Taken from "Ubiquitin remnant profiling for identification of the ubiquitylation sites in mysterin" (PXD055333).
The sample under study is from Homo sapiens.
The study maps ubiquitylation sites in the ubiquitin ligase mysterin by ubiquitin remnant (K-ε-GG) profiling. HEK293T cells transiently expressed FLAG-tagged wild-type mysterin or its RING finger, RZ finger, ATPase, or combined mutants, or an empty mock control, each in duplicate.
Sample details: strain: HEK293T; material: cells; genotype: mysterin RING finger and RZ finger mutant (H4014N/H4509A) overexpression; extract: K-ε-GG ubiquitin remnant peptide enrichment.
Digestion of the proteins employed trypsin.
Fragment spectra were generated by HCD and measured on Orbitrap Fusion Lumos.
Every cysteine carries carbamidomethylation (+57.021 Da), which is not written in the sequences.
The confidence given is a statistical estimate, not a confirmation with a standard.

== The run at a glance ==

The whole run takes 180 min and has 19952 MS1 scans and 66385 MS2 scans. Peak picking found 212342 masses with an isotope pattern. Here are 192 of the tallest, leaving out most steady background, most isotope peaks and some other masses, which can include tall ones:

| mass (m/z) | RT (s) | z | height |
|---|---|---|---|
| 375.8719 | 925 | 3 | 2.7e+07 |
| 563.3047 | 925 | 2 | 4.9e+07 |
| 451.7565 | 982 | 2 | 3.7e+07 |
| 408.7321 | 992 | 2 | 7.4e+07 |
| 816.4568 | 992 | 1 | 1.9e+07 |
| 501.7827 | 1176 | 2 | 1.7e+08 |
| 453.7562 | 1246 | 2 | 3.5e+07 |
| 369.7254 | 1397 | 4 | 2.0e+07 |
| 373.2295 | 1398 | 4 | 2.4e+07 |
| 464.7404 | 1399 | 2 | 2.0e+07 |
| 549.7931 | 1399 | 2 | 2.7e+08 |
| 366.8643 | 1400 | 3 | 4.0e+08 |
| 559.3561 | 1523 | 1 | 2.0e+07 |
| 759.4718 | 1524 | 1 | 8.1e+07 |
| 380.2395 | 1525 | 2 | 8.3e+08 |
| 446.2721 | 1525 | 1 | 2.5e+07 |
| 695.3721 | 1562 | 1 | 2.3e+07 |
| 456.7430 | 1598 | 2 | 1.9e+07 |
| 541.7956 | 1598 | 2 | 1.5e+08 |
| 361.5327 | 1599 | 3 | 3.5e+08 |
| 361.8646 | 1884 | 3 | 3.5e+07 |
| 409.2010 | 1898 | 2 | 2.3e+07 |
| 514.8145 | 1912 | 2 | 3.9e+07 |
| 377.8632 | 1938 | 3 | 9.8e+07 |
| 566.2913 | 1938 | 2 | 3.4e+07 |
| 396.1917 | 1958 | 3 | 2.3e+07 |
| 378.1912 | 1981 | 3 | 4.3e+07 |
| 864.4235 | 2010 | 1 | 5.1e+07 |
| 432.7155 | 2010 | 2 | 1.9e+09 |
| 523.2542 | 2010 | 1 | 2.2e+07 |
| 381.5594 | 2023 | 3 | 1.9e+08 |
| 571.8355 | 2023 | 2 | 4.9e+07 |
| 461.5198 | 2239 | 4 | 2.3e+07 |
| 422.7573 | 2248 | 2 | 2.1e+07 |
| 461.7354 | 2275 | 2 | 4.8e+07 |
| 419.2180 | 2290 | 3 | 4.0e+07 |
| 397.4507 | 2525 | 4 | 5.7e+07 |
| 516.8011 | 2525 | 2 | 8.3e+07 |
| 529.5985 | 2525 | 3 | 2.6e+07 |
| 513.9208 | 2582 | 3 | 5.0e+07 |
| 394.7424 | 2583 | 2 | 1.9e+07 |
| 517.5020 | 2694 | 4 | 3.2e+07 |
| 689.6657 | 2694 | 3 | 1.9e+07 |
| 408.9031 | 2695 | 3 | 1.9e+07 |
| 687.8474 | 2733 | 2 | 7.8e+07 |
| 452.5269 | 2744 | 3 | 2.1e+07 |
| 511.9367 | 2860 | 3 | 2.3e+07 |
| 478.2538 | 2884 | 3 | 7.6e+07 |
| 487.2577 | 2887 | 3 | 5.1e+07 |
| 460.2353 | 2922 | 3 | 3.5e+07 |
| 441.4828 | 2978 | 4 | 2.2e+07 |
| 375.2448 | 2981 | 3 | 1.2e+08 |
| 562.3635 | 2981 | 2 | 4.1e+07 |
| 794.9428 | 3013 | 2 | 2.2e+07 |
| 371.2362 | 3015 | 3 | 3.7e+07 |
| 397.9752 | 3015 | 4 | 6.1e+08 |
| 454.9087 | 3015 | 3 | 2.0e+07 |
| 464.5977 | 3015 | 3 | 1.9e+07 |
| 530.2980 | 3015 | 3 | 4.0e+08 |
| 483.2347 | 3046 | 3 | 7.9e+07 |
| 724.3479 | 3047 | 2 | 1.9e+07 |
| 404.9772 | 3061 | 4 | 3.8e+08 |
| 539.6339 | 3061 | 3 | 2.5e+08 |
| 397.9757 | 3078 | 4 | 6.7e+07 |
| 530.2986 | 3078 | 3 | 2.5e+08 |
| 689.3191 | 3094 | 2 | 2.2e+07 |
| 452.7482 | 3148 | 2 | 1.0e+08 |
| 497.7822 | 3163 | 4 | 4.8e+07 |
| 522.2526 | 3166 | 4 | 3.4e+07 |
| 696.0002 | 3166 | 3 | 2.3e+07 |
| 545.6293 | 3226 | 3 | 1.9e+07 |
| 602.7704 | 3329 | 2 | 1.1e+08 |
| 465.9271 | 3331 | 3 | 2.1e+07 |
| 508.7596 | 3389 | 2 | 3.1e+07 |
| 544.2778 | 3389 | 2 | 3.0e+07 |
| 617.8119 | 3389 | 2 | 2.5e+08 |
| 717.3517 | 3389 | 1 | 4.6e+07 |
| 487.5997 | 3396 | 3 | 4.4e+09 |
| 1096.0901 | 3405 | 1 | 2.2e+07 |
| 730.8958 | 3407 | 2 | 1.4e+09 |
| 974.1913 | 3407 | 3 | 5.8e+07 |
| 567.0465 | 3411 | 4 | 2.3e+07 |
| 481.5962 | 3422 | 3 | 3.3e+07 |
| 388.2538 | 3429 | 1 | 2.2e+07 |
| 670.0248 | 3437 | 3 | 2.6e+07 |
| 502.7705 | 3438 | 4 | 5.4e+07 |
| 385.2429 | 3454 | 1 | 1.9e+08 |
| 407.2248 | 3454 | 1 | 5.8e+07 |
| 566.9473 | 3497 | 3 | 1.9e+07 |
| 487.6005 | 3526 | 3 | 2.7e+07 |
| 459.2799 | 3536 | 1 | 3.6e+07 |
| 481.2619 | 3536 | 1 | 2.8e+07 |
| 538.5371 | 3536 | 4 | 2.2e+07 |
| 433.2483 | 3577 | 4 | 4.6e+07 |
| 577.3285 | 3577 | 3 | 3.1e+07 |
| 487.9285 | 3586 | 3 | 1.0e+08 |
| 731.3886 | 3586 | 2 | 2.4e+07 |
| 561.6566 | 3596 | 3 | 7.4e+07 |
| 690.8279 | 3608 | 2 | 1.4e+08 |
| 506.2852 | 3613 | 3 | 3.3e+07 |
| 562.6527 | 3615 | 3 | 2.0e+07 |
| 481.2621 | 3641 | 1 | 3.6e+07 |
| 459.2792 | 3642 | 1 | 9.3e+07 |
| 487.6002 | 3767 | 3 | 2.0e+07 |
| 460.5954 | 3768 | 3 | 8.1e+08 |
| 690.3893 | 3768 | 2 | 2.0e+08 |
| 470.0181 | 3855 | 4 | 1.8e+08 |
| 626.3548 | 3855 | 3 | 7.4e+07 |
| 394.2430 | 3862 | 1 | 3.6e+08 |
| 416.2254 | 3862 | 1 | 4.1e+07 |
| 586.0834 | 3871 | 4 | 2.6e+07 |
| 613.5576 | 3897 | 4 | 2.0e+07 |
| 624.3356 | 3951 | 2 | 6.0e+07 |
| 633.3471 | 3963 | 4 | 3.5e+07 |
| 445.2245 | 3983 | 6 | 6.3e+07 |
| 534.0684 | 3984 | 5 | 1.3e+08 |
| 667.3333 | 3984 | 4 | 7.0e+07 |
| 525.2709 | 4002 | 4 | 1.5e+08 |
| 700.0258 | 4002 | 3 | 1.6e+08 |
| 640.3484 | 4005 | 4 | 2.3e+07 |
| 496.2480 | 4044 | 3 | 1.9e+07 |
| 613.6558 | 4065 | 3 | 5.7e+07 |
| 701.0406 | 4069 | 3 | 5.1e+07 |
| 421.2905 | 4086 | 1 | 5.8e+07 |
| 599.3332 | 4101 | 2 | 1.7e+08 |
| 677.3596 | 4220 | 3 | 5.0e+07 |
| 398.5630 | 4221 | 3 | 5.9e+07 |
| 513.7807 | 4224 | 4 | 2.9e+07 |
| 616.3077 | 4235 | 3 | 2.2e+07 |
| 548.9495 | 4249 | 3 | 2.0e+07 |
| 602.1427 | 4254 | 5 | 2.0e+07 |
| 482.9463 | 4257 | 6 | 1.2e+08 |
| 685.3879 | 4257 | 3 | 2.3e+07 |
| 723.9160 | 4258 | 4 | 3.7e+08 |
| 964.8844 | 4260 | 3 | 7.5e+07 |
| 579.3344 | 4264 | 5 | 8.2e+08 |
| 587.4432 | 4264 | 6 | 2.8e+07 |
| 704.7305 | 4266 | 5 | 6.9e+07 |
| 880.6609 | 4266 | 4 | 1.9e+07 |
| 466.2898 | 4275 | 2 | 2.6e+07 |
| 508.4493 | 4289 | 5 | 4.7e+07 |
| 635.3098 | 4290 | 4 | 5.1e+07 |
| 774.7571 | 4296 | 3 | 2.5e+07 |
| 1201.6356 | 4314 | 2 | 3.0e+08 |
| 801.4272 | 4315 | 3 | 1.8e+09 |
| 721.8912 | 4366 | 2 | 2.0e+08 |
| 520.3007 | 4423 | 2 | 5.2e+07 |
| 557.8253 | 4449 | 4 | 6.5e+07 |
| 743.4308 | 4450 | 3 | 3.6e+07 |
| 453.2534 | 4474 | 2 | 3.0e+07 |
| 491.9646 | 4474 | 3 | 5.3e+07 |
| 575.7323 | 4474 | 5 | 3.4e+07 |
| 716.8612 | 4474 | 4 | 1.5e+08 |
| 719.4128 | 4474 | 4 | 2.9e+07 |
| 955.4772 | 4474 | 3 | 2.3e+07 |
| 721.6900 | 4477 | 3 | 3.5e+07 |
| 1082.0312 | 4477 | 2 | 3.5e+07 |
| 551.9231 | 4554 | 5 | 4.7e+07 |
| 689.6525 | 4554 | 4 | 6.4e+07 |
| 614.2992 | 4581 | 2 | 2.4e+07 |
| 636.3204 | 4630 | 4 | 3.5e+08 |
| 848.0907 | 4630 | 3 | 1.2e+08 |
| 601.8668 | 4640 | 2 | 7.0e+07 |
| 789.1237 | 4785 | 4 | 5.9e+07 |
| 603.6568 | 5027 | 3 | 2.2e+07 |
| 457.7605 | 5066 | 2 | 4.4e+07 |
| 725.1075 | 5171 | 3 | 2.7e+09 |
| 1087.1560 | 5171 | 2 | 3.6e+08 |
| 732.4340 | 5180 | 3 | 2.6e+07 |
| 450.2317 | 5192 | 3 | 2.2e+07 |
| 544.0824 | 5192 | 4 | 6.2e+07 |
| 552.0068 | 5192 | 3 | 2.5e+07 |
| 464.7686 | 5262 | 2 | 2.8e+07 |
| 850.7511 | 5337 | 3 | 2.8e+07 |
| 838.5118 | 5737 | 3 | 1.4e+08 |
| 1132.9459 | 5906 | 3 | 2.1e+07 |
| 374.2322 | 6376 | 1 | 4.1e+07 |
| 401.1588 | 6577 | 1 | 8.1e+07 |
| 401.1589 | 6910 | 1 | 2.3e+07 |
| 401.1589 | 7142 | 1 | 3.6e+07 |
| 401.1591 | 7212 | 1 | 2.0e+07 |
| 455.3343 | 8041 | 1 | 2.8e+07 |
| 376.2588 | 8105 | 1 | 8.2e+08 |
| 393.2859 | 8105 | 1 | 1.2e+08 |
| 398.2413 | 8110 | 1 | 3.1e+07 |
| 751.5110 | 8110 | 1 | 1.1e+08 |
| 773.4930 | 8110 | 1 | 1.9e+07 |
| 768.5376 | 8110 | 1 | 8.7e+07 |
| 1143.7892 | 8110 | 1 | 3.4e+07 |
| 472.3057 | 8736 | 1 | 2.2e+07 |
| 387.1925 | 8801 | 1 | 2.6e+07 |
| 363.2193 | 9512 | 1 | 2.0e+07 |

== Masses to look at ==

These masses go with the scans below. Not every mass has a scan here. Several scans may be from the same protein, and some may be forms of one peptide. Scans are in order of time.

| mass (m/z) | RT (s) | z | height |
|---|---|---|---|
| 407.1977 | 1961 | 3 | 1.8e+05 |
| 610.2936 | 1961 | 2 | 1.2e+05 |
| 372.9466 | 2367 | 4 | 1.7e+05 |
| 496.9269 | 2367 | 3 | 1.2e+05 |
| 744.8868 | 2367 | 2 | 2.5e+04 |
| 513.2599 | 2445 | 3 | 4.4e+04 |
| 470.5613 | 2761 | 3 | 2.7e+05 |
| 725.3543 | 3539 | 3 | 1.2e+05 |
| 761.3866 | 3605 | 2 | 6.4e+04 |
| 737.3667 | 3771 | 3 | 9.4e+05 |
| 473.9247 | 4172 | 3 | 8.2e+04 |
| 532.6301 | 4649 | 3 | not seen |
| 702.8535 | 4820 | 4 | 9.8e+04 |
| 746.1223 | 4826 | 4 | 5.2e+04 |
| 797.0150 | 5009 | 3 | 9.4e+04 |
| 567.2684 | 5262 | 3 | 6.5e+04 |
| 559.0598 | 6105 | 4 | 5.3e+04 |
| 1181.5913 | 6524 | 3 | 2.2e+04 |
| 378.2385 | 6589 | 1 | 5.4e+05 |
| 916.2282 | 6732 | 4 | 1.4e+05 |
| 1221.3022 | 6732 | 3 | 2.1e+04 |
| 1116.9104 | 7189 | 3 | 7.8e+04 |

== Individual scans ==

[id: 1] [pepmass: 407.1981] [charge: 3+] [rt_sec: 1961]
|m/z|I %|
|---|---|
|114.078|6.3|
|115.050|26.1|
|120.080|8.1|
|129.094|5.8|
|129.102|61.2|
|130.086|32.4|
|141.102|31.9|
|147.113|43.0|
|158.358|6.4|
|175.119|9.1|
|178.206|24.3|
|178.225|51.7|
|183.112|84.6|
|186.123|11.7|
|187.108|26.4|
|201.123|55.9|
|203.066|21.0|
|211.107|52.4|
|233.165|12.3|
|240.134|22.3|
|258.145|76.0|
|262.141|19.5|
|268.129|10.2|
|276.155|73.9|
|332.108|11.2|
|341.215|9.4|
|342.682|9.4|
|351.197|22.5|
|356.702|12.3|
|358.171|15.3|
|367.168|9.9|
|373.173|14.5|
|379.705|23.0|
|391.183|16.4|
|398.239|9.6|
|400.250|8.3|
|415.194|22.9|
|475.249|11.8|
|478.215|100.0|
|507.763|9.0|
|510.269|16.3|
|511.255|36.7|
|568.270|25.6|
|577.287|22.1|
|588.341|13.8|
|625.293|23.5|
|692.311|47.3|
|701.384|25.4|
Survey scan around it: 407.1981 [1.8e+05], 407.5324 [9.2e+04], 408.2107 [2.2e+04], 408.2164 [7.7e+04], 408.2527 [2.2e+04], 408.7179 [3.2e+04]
Peak assignments: y1 147.113, y2 276.155, y3 391.183, y4 478.215, y5 577.287, y6 692.311, y1-H2O 129.102, y1-NH3 130.086, y3-H2O 373.173, b2-H2O 211.107, b3-H2O 268.129, b4-H2O 510.269, b4-NH3 511.255, b5-H2O 625.293, a2 201.123, a3 258.145, int(VS) 187.108, int(SD) 203.066, int(SDE) 332.108, int(K[GG]D) 358.171, int(GK[GG]D) 415.194
Best candidate: EVGK[GG]DVSDEK
Match confidence: almost certain
Also possible: none
From: Citrate synthase, mitochondrial (CS, O75390)

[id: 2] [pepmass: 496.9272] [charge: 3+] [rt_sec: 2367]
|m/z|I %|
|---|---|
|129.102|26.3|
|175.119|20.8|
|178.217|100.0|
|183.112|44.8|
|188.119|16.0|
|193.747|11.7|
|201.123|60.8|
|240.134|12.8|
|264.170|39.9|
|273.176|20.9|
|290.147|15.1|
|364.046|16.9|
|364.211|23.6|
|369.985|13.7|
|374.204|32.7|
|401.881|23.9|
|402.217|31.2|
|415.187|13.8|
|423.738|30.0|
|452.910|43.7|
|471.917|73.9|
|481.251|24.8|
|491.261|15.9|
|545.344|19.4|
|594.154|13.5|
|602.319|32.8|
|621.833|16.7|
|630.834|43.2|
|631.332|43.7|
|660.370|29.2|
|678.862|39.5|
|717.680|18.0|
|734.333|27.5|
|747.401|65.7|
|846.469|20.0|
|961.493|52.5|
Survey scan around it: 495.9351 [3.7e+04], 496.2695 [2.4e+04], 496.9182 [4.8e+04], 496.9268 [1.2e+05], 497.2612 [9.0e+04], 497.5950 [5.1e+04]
Against scan 1, this peptide measures about 269.19 Da heavier. Moved by the same mass: that scan's y2 to 545.344 (y4 here), y3 to 660.370 (y5 here), y4 to 747.401 (y6 here), y5 to 846.469 (y7 here), y6 to 961.493 (y8 here).
Peak assignments: y1 175.119, y4 545.344, y4^2 273.176, y5 660.370, y6 747.401, y6^2 374.204, y7 846.469, y7^2 423.738, y8 961.493, y8^2 481.251, y9^2 602.319, y9^3 401.881, y10^2 630.834, y4-H2O^2 264.170, y10-H2O^2 621.833, a2 201.123, y9^3 iso1 402.217, y10^2 iso1 631.332
Best candidate: EVGK[GG]DVSDEKLR
Match confidence: almost certain
Also possible: none
From: Citrate synthase, mitochondrial (CS, O75390)

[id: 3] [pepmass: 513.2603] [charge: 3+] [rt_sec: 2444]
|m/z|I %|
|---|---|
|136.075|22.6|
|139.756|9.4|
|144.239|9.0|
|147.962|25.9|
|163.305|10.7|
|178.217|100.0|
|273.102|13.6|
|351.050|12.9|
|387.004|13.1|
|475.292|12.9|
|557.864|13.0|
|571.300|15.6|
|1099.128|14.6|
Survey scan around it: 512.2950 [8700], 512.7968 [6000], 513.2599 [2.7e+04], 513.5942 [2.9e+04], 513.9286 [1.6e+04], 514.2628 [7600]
Peak assignments: y4 475.292, b4 571.300, imm(Y) 136.075
Best candidate: K[GG]AAWAEYEAEKK
Match confidence: about even
Also possible: none
From: Transcriptional regulator ATRX (ATRX, P46100), if the peptide is right

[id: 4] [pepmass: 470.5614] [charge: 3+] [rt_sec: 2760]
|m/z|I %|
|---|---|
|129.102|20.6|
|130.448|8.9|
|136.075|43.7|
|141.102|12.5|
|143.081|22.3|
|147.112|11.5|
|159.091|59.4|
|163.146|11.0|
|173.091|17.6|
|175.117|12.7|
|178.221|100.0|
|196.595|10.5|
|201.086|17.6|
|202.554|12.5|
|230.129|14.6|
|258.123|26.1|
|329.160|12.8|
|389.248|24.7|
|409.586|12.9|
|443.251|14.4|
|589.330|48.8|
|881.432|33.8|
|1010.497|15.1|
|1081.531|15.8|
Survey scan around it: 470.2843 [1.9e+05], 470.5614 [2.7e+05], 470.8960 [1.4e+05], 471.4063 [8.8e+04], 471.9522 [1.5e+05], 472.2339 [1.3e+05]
Peak assignments: y1 147.112, y2 389.248, y4 589.330, y6 881.432, y8 1081.531, b2 143.081, b3 329.160, y1-H2O 129.102, int(AE-CO) 173.091, int(AE) 201.086, int(AW-CO) 230.129, int(AW) 258.123, imm(Y) 136.075, imm(W) 159.091
Best candidate: AAWAEYEAEK[GG]K
Match confidence: almost certain
Also possible: none
From: Transcriptional regulator ATRX (ATRX, P46100)

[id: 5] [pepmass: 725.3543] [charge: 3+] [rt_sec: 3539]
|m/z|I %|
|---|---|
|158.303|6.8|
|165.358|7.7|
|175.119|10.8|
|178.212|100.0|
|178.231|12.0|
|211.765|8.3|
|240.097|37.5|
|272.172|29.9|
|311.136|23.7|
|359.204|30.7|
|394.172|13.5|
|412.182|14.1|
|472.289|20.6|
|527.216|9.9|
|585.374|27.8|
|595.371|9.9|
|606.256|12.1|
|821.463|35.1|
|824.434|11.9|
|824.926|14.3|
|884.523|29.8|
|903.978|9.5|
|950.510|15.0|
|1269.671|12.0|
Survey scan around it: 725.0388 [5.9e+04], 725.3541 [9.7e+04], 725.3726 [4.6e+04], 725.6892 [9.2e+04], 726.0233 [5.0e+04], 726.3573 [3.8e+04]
Peak assignments: y1 175.119, y2 272.172, y3 359.204, y4 472.289, y5 585.374, y7 884.523, y13^2 824.434, b2 240.097, b3 311.136, b4 412.182, b5 527.216, b4-H2O 394.172
Best candidate: [Gln->pyro-Glu]-QQATDYSQEQQGK[GG]LLSPR
Match confidence: almost certain
Also possible: none
From: Zinc finger protein 40 (HIVEP1, P15822)

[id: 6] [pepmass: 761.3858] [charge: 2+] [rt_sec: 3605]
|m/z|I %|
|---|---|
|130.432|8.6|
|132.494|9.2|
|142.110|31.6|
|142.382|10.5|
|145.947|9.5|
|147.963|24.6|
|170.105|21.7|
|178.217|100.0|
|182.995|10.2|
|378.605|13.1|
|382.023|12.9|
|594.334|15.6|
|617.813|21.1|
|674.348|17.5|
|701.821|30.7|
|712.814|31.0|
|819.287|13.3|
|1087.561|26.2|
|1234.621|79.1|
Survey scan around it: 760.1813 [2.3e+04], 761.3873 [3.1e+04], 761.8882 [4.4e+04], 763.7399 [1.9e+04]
Peak assignments: nothing assigned
Best candidate: no confident match

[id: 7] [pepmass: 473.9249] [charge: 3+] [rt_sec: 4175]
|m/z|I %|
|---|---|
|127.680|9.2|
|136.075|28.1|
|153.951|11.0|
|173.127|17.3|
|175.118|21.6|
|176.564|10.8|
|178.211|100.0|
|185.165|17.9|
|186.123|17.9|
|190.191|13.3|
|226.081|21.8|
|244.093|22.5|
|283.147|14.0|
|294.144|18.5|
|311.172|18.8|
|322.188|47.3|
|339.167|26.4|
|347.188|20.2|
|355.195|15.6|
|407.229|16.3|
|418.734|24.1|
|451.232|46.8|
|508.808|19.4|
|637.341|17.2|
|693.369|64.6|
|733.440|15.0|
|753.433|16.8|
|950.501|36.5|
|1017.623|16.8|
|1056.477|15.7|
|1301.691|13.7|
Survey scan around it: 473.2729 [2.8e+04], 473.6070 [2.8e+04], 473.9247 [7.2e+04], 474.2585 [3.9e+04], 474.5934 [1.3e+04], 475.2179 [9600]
Peak assignments: y1 175.118, y2 322.188, y3 451.232, y4 693.369, y4^2 347.188, y7 950.501, b2 244.093, b2-H2O 226.081, b3-H2O 339.167
Best candidate: ENLLGSIK[GG]EFR
Match confidence: almost certain
Also possible: none
From: Transcriptional regulator ATRX (ATRX, P46100)

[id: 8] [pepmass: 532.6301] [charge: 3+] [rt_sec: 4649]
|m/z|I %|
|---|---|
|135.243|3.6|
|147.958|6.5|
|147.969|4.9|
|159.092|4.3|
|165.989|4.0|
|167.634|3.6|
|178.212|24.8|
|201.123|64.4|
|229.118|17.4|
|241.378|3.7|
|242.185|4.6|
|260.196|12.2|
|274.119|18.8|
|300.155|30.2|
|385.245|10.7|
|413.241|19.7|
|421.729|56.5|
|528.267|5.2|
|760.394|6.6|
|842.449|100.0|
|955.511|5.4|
Peak assignments: y6 842.449, y6^2 421.729, b2 229.118, b4 413.241, b5 528.267, a2 201.123, a4 385.245, int(LAD) 300.155
Best candidate: DILADLIPK[GG]EQAR
Match confidence: highly likely
Also possible: none
From: Citrate synthase, mitochondrial (CS, O75390)

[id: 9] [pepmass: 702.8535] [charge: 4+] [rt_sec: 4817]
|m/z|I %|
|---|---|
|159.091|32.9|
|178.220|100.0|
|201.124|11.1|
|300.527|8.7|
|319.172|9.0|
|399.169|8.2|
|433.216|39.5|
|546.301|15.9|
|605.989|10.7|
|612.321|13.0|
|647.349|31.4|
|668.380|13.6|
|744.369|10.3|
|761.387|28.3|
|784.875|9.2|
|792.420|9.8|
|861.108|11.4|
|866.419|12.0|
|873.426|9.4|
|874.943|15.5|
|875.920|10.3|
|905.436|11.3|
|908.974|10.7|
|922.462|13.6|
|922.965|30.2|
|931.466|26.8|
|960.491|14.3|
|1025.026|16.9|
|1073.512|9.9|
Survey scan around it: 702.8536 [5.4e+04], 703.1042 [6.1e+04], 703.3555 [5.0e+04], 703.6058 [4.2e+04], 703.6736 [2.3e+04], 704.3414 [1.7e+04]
Peak assignments: y3 319.172, y4 433.216, y5 546.301, y6 647.349, y7 761.387, y10^2 612.321, b14^2 874.943, b15^2 931.466, y7-NH3 744.369, y17-H2O^2 1025.026, b13-NH3^2 784.875, b14-NH3^2 866.419, b15-H2O^2 922.462, b15-NH3^2 922.965, a2 201.124, imm(W) 159.091
Best candidate: EVGK[GG]DVSDEKLRDYIWNTLNSGR
Match confidence: about even
Also possible: EVGKDVSDEK[GG]LRDYIWNTLNSGR (about even)
From: Citrate synthase, mitochondrial (CS, O75390)

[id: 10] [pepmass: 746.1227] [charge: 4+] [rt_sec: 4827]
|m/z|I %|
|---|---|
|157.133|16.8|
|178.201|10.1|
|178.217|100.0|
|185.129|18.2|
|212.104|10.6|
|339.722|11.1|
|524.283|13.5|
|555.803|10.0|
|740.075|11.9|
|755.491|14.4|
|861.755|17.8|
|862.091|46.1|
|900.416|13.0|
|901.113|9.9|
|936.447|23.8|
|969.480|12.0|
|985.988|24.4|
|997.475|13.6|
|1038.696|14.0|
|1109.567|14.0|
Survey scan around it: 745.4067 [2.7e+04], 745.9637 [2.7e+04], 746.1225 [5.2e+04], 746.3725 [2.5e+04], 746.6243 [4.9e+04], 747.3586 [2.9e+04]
Peak assignments: y9^2 524.283, y16^2 936.447, y17^2 985.988, y23^3 861.755, b2 185.129, a2 157.133, y23^3 iso1 862.091
Best candidate: ALVDPGPDFVVCDEGHILK[GG]NEASAVSK
Match confidence: about even
Also possible: ALVDPGPDFVVCDEGHILKNEASAVSK[GG] (less likely)
From: Transcriptional regulator ATRX (ATRX, P46100), if the peptide is right

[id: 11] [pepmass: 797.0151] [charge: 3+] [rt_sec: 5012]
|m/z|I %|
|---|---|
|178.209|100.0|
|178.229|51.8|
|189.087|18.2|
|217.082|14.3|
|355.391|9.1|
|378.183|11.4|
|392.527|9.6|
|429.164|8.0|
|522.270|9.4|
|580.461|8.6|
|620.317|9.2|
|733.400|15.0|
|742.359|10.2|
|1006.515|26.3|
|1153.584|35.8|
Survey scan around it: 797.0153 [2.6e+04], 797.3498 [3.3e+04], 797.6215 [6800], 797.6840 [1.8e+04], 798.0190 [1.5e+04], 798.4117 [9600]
Peak assignments: y3 378.183, y4 620.317, y5 733.400, y7 1006.515, y8 1153.584, b2 217.082, b4-H2O 429.164, a2 189.087
Best candidate: SETEEMGDEEVFSWLK[GG]CAK
Match confidence: highly likely
Also possible: none
From: Lysine-specific demethylase 3B (KDM3B, Q7LBC6)

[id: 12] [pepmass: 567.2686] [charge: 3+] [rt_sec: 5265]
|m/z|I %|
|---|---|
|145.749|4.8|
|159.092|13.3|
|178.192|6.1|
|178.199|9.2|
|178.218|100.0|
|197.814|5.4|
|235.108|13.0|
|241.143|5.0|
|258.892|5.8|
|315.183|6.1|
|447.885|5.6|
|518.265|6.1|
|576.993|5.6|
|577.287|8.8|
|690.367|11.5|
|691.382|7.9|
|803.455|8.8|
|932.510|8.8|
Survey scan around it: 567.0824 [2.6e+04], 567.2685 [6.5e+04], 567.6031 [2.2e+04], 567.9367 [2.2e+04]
Peak assignments: y3 577.287, y4 690.367, y5 803.455, y6 932.510, a2 235.108, imm(W) 159.092
Best candidate: DFWDGFEIICK[GG]R
Match confidence: highly likely
Also possible: none
From: Lysine-specific demethylase 3B (KDM3B, Q7LBC6)

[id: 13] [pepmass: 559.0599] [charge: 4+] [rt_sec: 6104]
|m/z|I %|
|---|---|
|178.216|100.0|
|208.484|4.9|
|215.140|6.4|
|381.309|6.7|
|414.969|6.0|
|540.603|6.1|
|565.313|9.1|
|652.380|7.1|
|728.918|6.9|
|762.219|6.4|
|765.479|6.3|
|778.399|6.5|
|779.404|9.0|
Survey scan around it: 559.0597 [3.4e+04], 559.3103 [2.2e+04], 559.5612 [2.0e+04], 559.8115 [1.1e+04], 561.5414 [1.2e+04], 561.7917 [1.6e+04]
Peak assignments: y5 652.380, y6 765.479, b7 778.399
Best candidate: KQSFVGMLTITDFINILHR
Match confidence: about even
Also possible: none
From: 5'-AMP-activated protein kinase subunit gamma-1 (PRKAG1, P54619) (or a close relative), if the peptide is right

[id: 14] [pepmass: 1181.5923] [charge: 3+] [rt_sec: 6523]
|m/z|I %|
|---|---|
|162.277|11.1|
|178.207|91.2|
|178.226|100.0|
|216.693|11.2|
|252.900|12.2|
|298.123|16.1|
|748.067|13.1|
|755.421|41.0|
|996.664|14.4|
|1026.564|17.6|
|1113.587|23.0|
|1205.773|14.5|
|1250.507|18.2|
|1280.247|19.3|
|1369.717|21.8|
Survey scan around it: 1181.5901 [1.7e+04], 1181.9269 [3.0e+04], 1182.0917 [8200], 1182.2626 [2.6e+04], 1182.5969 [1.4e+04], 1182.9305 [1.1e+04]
Peak assignments: y7 755.421, y10 1026.564, y11 1113.587, y13 1369.717
Best candidate: QADCHINNLYNTVFWALIQQSGLTPVQAQGR
Match confidence: about even
Also possible: none
From: Probable tRNA(His) guanylyltransferase (THG1L, Q9NWX6), if the peptide is right

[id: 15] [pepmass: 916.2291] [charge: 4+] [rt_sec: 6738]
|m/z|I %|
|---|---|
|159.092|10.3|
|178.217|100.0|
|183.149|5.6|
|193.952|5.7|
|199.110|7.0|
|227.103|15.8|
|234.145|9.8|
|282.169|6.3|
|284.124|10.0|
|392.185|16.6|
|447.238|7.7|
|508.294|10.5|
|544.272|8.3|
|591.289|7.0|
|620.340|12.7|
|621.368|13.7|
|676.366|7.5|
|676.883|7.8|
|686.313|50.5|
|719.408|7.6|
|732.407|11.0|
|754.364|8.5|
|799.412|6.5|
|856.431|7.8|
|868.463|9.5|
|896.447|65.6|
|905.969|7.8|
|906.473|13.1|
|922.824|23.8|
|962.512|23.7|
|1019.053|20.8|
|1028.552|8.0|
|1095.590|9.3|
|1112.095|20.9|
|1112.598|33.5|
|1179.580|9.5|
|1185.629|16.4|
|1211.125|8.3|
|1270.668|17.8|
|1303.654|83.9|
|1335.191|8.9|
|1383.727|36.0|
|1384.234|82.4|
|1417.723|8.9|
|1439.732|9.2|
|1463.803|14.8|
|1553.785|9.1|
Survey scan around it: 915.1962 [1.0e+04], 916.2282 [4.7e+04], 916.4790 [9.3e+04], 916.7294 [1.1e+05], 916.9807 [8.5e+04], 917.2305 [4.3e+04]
Peak assignments: y2 234.145, y5 620.340, y6 719.408, y11 1303.654, y13 1553.785, y15^2 856.431, y16^2 905.969, y17^2 962.512, y18^2 1019.053, y19^2 1112.095, y20^2 1185.629, y23^2 1335.191, y24^2 1383.727, y24^3 922.824, b6 686.313, b7^2 392.185, b8 896.447, y9-H2O^2 544.272, int(PT) 199.110, int(EP) 227.103, int(PEG) 284.124, int(LFW) 447.238, imm(W) 159.092, y16^2 iso1 906.473, y19^2 iso1 1112.598, y24^2 iso1 1384.234
Best candidate: AK[GG]GGEEPLPEGLFWLLVTGHIPTEEQVSWLSK
Match confidence: almost certain
Also possible: none
From: Citrate synthase, mitochondrial (CS, O75390)

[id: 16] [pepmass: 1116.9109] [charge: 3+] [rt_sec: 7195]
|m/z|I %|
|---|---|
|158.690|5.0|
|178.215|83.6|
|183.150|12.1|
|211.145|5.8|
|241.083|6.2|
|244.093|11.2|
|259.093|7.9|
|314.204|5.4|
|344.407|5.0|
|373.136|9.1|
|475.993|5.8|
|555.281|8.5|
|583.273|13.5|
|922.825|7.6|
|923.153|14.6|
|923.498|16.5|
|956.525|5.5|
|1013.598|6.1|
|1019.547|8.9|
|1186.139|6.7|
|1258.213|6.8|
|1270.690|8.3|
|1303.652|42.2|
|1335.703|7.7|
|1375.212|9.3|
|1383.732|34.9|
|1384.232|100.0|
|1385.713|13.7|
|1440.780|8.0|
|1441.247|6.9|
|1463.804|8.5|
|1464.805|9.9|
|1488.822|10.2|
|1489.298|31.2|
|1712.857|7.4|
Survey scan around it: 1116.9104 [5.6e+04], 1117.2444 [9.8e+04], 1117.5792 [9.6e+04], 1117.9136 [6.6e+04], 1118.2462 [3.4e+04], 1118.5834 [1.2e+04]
Against scan 15, the neutral mass is about 313.18 Da lighter. Shared peaks include that scan's y11 and y24^2. Shifted by that mass: that scan's b6 to 373.136 (b4 here), b8 to 583.273 (b6 here).
Peak assignments: y11 1303.652, y22^2 1270.690, y24^2 1383.732, b3 244.093, b4 373.136, b6 583.273, y24-NH3^2 1375.212, a6 555.281, y24^2 iso1 1384.232
Best candidate: GGEEPLPEGLFWLLVTGHIPTEEQVSWLSK
Match confidence: about even
Also possible: none
From: Citrate synthase, mitochondrial (CS, O75390), if the peptide is right

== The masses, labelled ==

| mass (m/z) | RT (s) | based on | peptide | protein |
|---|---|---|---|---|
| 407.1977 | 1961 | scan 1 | EVGK[GG]DVSDEK | CS |
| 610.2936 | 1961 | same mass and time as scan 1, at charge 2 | EVGK[GG]DVSDEK | CS |
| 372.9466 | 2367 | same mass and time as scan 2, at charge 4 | EVGK[GG]DVSDEKLR | CS |
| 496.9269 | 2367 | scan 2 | EVGK[GG]DVSDEKLR | CS |
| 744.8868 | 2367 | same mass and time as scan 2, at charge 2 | EVGK[GG]DVSDEKLR | CS |
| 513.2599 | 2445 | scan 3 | K[GG]AAWAEYEAEKK (uncertain) | ATRX, if the peptide is right |
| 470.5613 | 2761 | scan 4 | AAWAEYEAEK[GG]K | ATRX |
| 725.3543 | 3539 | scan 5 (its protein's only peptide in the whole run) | [Gln->pyro-Glu]-QQATDYSQEQQGK[GG]LLSPR | HIVEP1 (rests on one peptide) |
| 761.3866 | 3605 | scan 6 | unassigned | - |
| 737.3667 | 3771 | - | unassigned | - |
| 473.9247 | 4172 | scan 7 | ENLLGSIK[GG]EFR | ATRX |
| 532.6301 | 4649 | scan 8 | DILADLIPK[GG]EQAR | CS |
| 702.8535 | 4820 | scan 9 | EVGK[GG]DVSDEKLRDYIWNTLNSGR (site uncertain) | CS |
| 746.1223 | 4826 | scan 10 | ALVDPGPDFVVCDEGHILK[GG]NEASAVSK (uncertain) | ATRX, if the peptide is right |
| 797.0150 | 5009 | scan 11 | SETEEMGDEEVFSWLK[GG]CAK | KDM3B |
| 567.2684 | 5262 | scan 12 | DFWDGFEIICK[GG]R | KDM3B |
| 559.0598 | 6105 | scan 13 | KQSFVGMLTITDFINILHR (uncertain) | PRKAG1 (or a close relative), if the peptide is right |
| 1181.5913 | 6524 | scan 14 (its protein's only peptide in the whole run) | QADCHINNLYNTVFWALIQQSGLTPVQAQGR (uncertain) | THG1L, if the peptide is right (rests on one peptide) |
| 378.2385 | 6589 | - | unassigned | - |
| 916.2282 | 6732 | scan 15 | AK[GG]GGEEPLPEGLFWLLVTGHIPTEEQVSWLSK | CS |
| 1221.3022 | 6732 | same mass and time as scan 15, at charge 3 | AK[GG]GGEEPLPEGLFWLLVTGHIPTEEQVSWLSK | CS |
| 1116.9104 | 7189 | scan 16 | GGEEPLPEGLFWLLVTGHIPTEEQVSWLSK (uncertain) | CS, if the peptide is right |

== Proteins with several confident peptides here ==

- Scans 1, 2, 8, 9 and 15: 5 peptides of Citrate synthase, mitochondrial (CS, O75390). These scans cover residues 35-47, 108-139 and 318-340 of its 466 residues. Scan 16 may belong here too.
- Scans 4 and 7: 2 peptides of Transcriptional regulator ATRX (ATRX, P46100). These scans cover residues 1767-1777 and 2273-2283 of its 2492 residues. Scans 3 and 10 may belong here too.
- Scans 11 and 12: 2 peptides of Lysine-specific demethylase 3B (KDM3B, Q7LBC6). These scans cover residues 1066-1084 and 1461-1472 of its 1761 residues.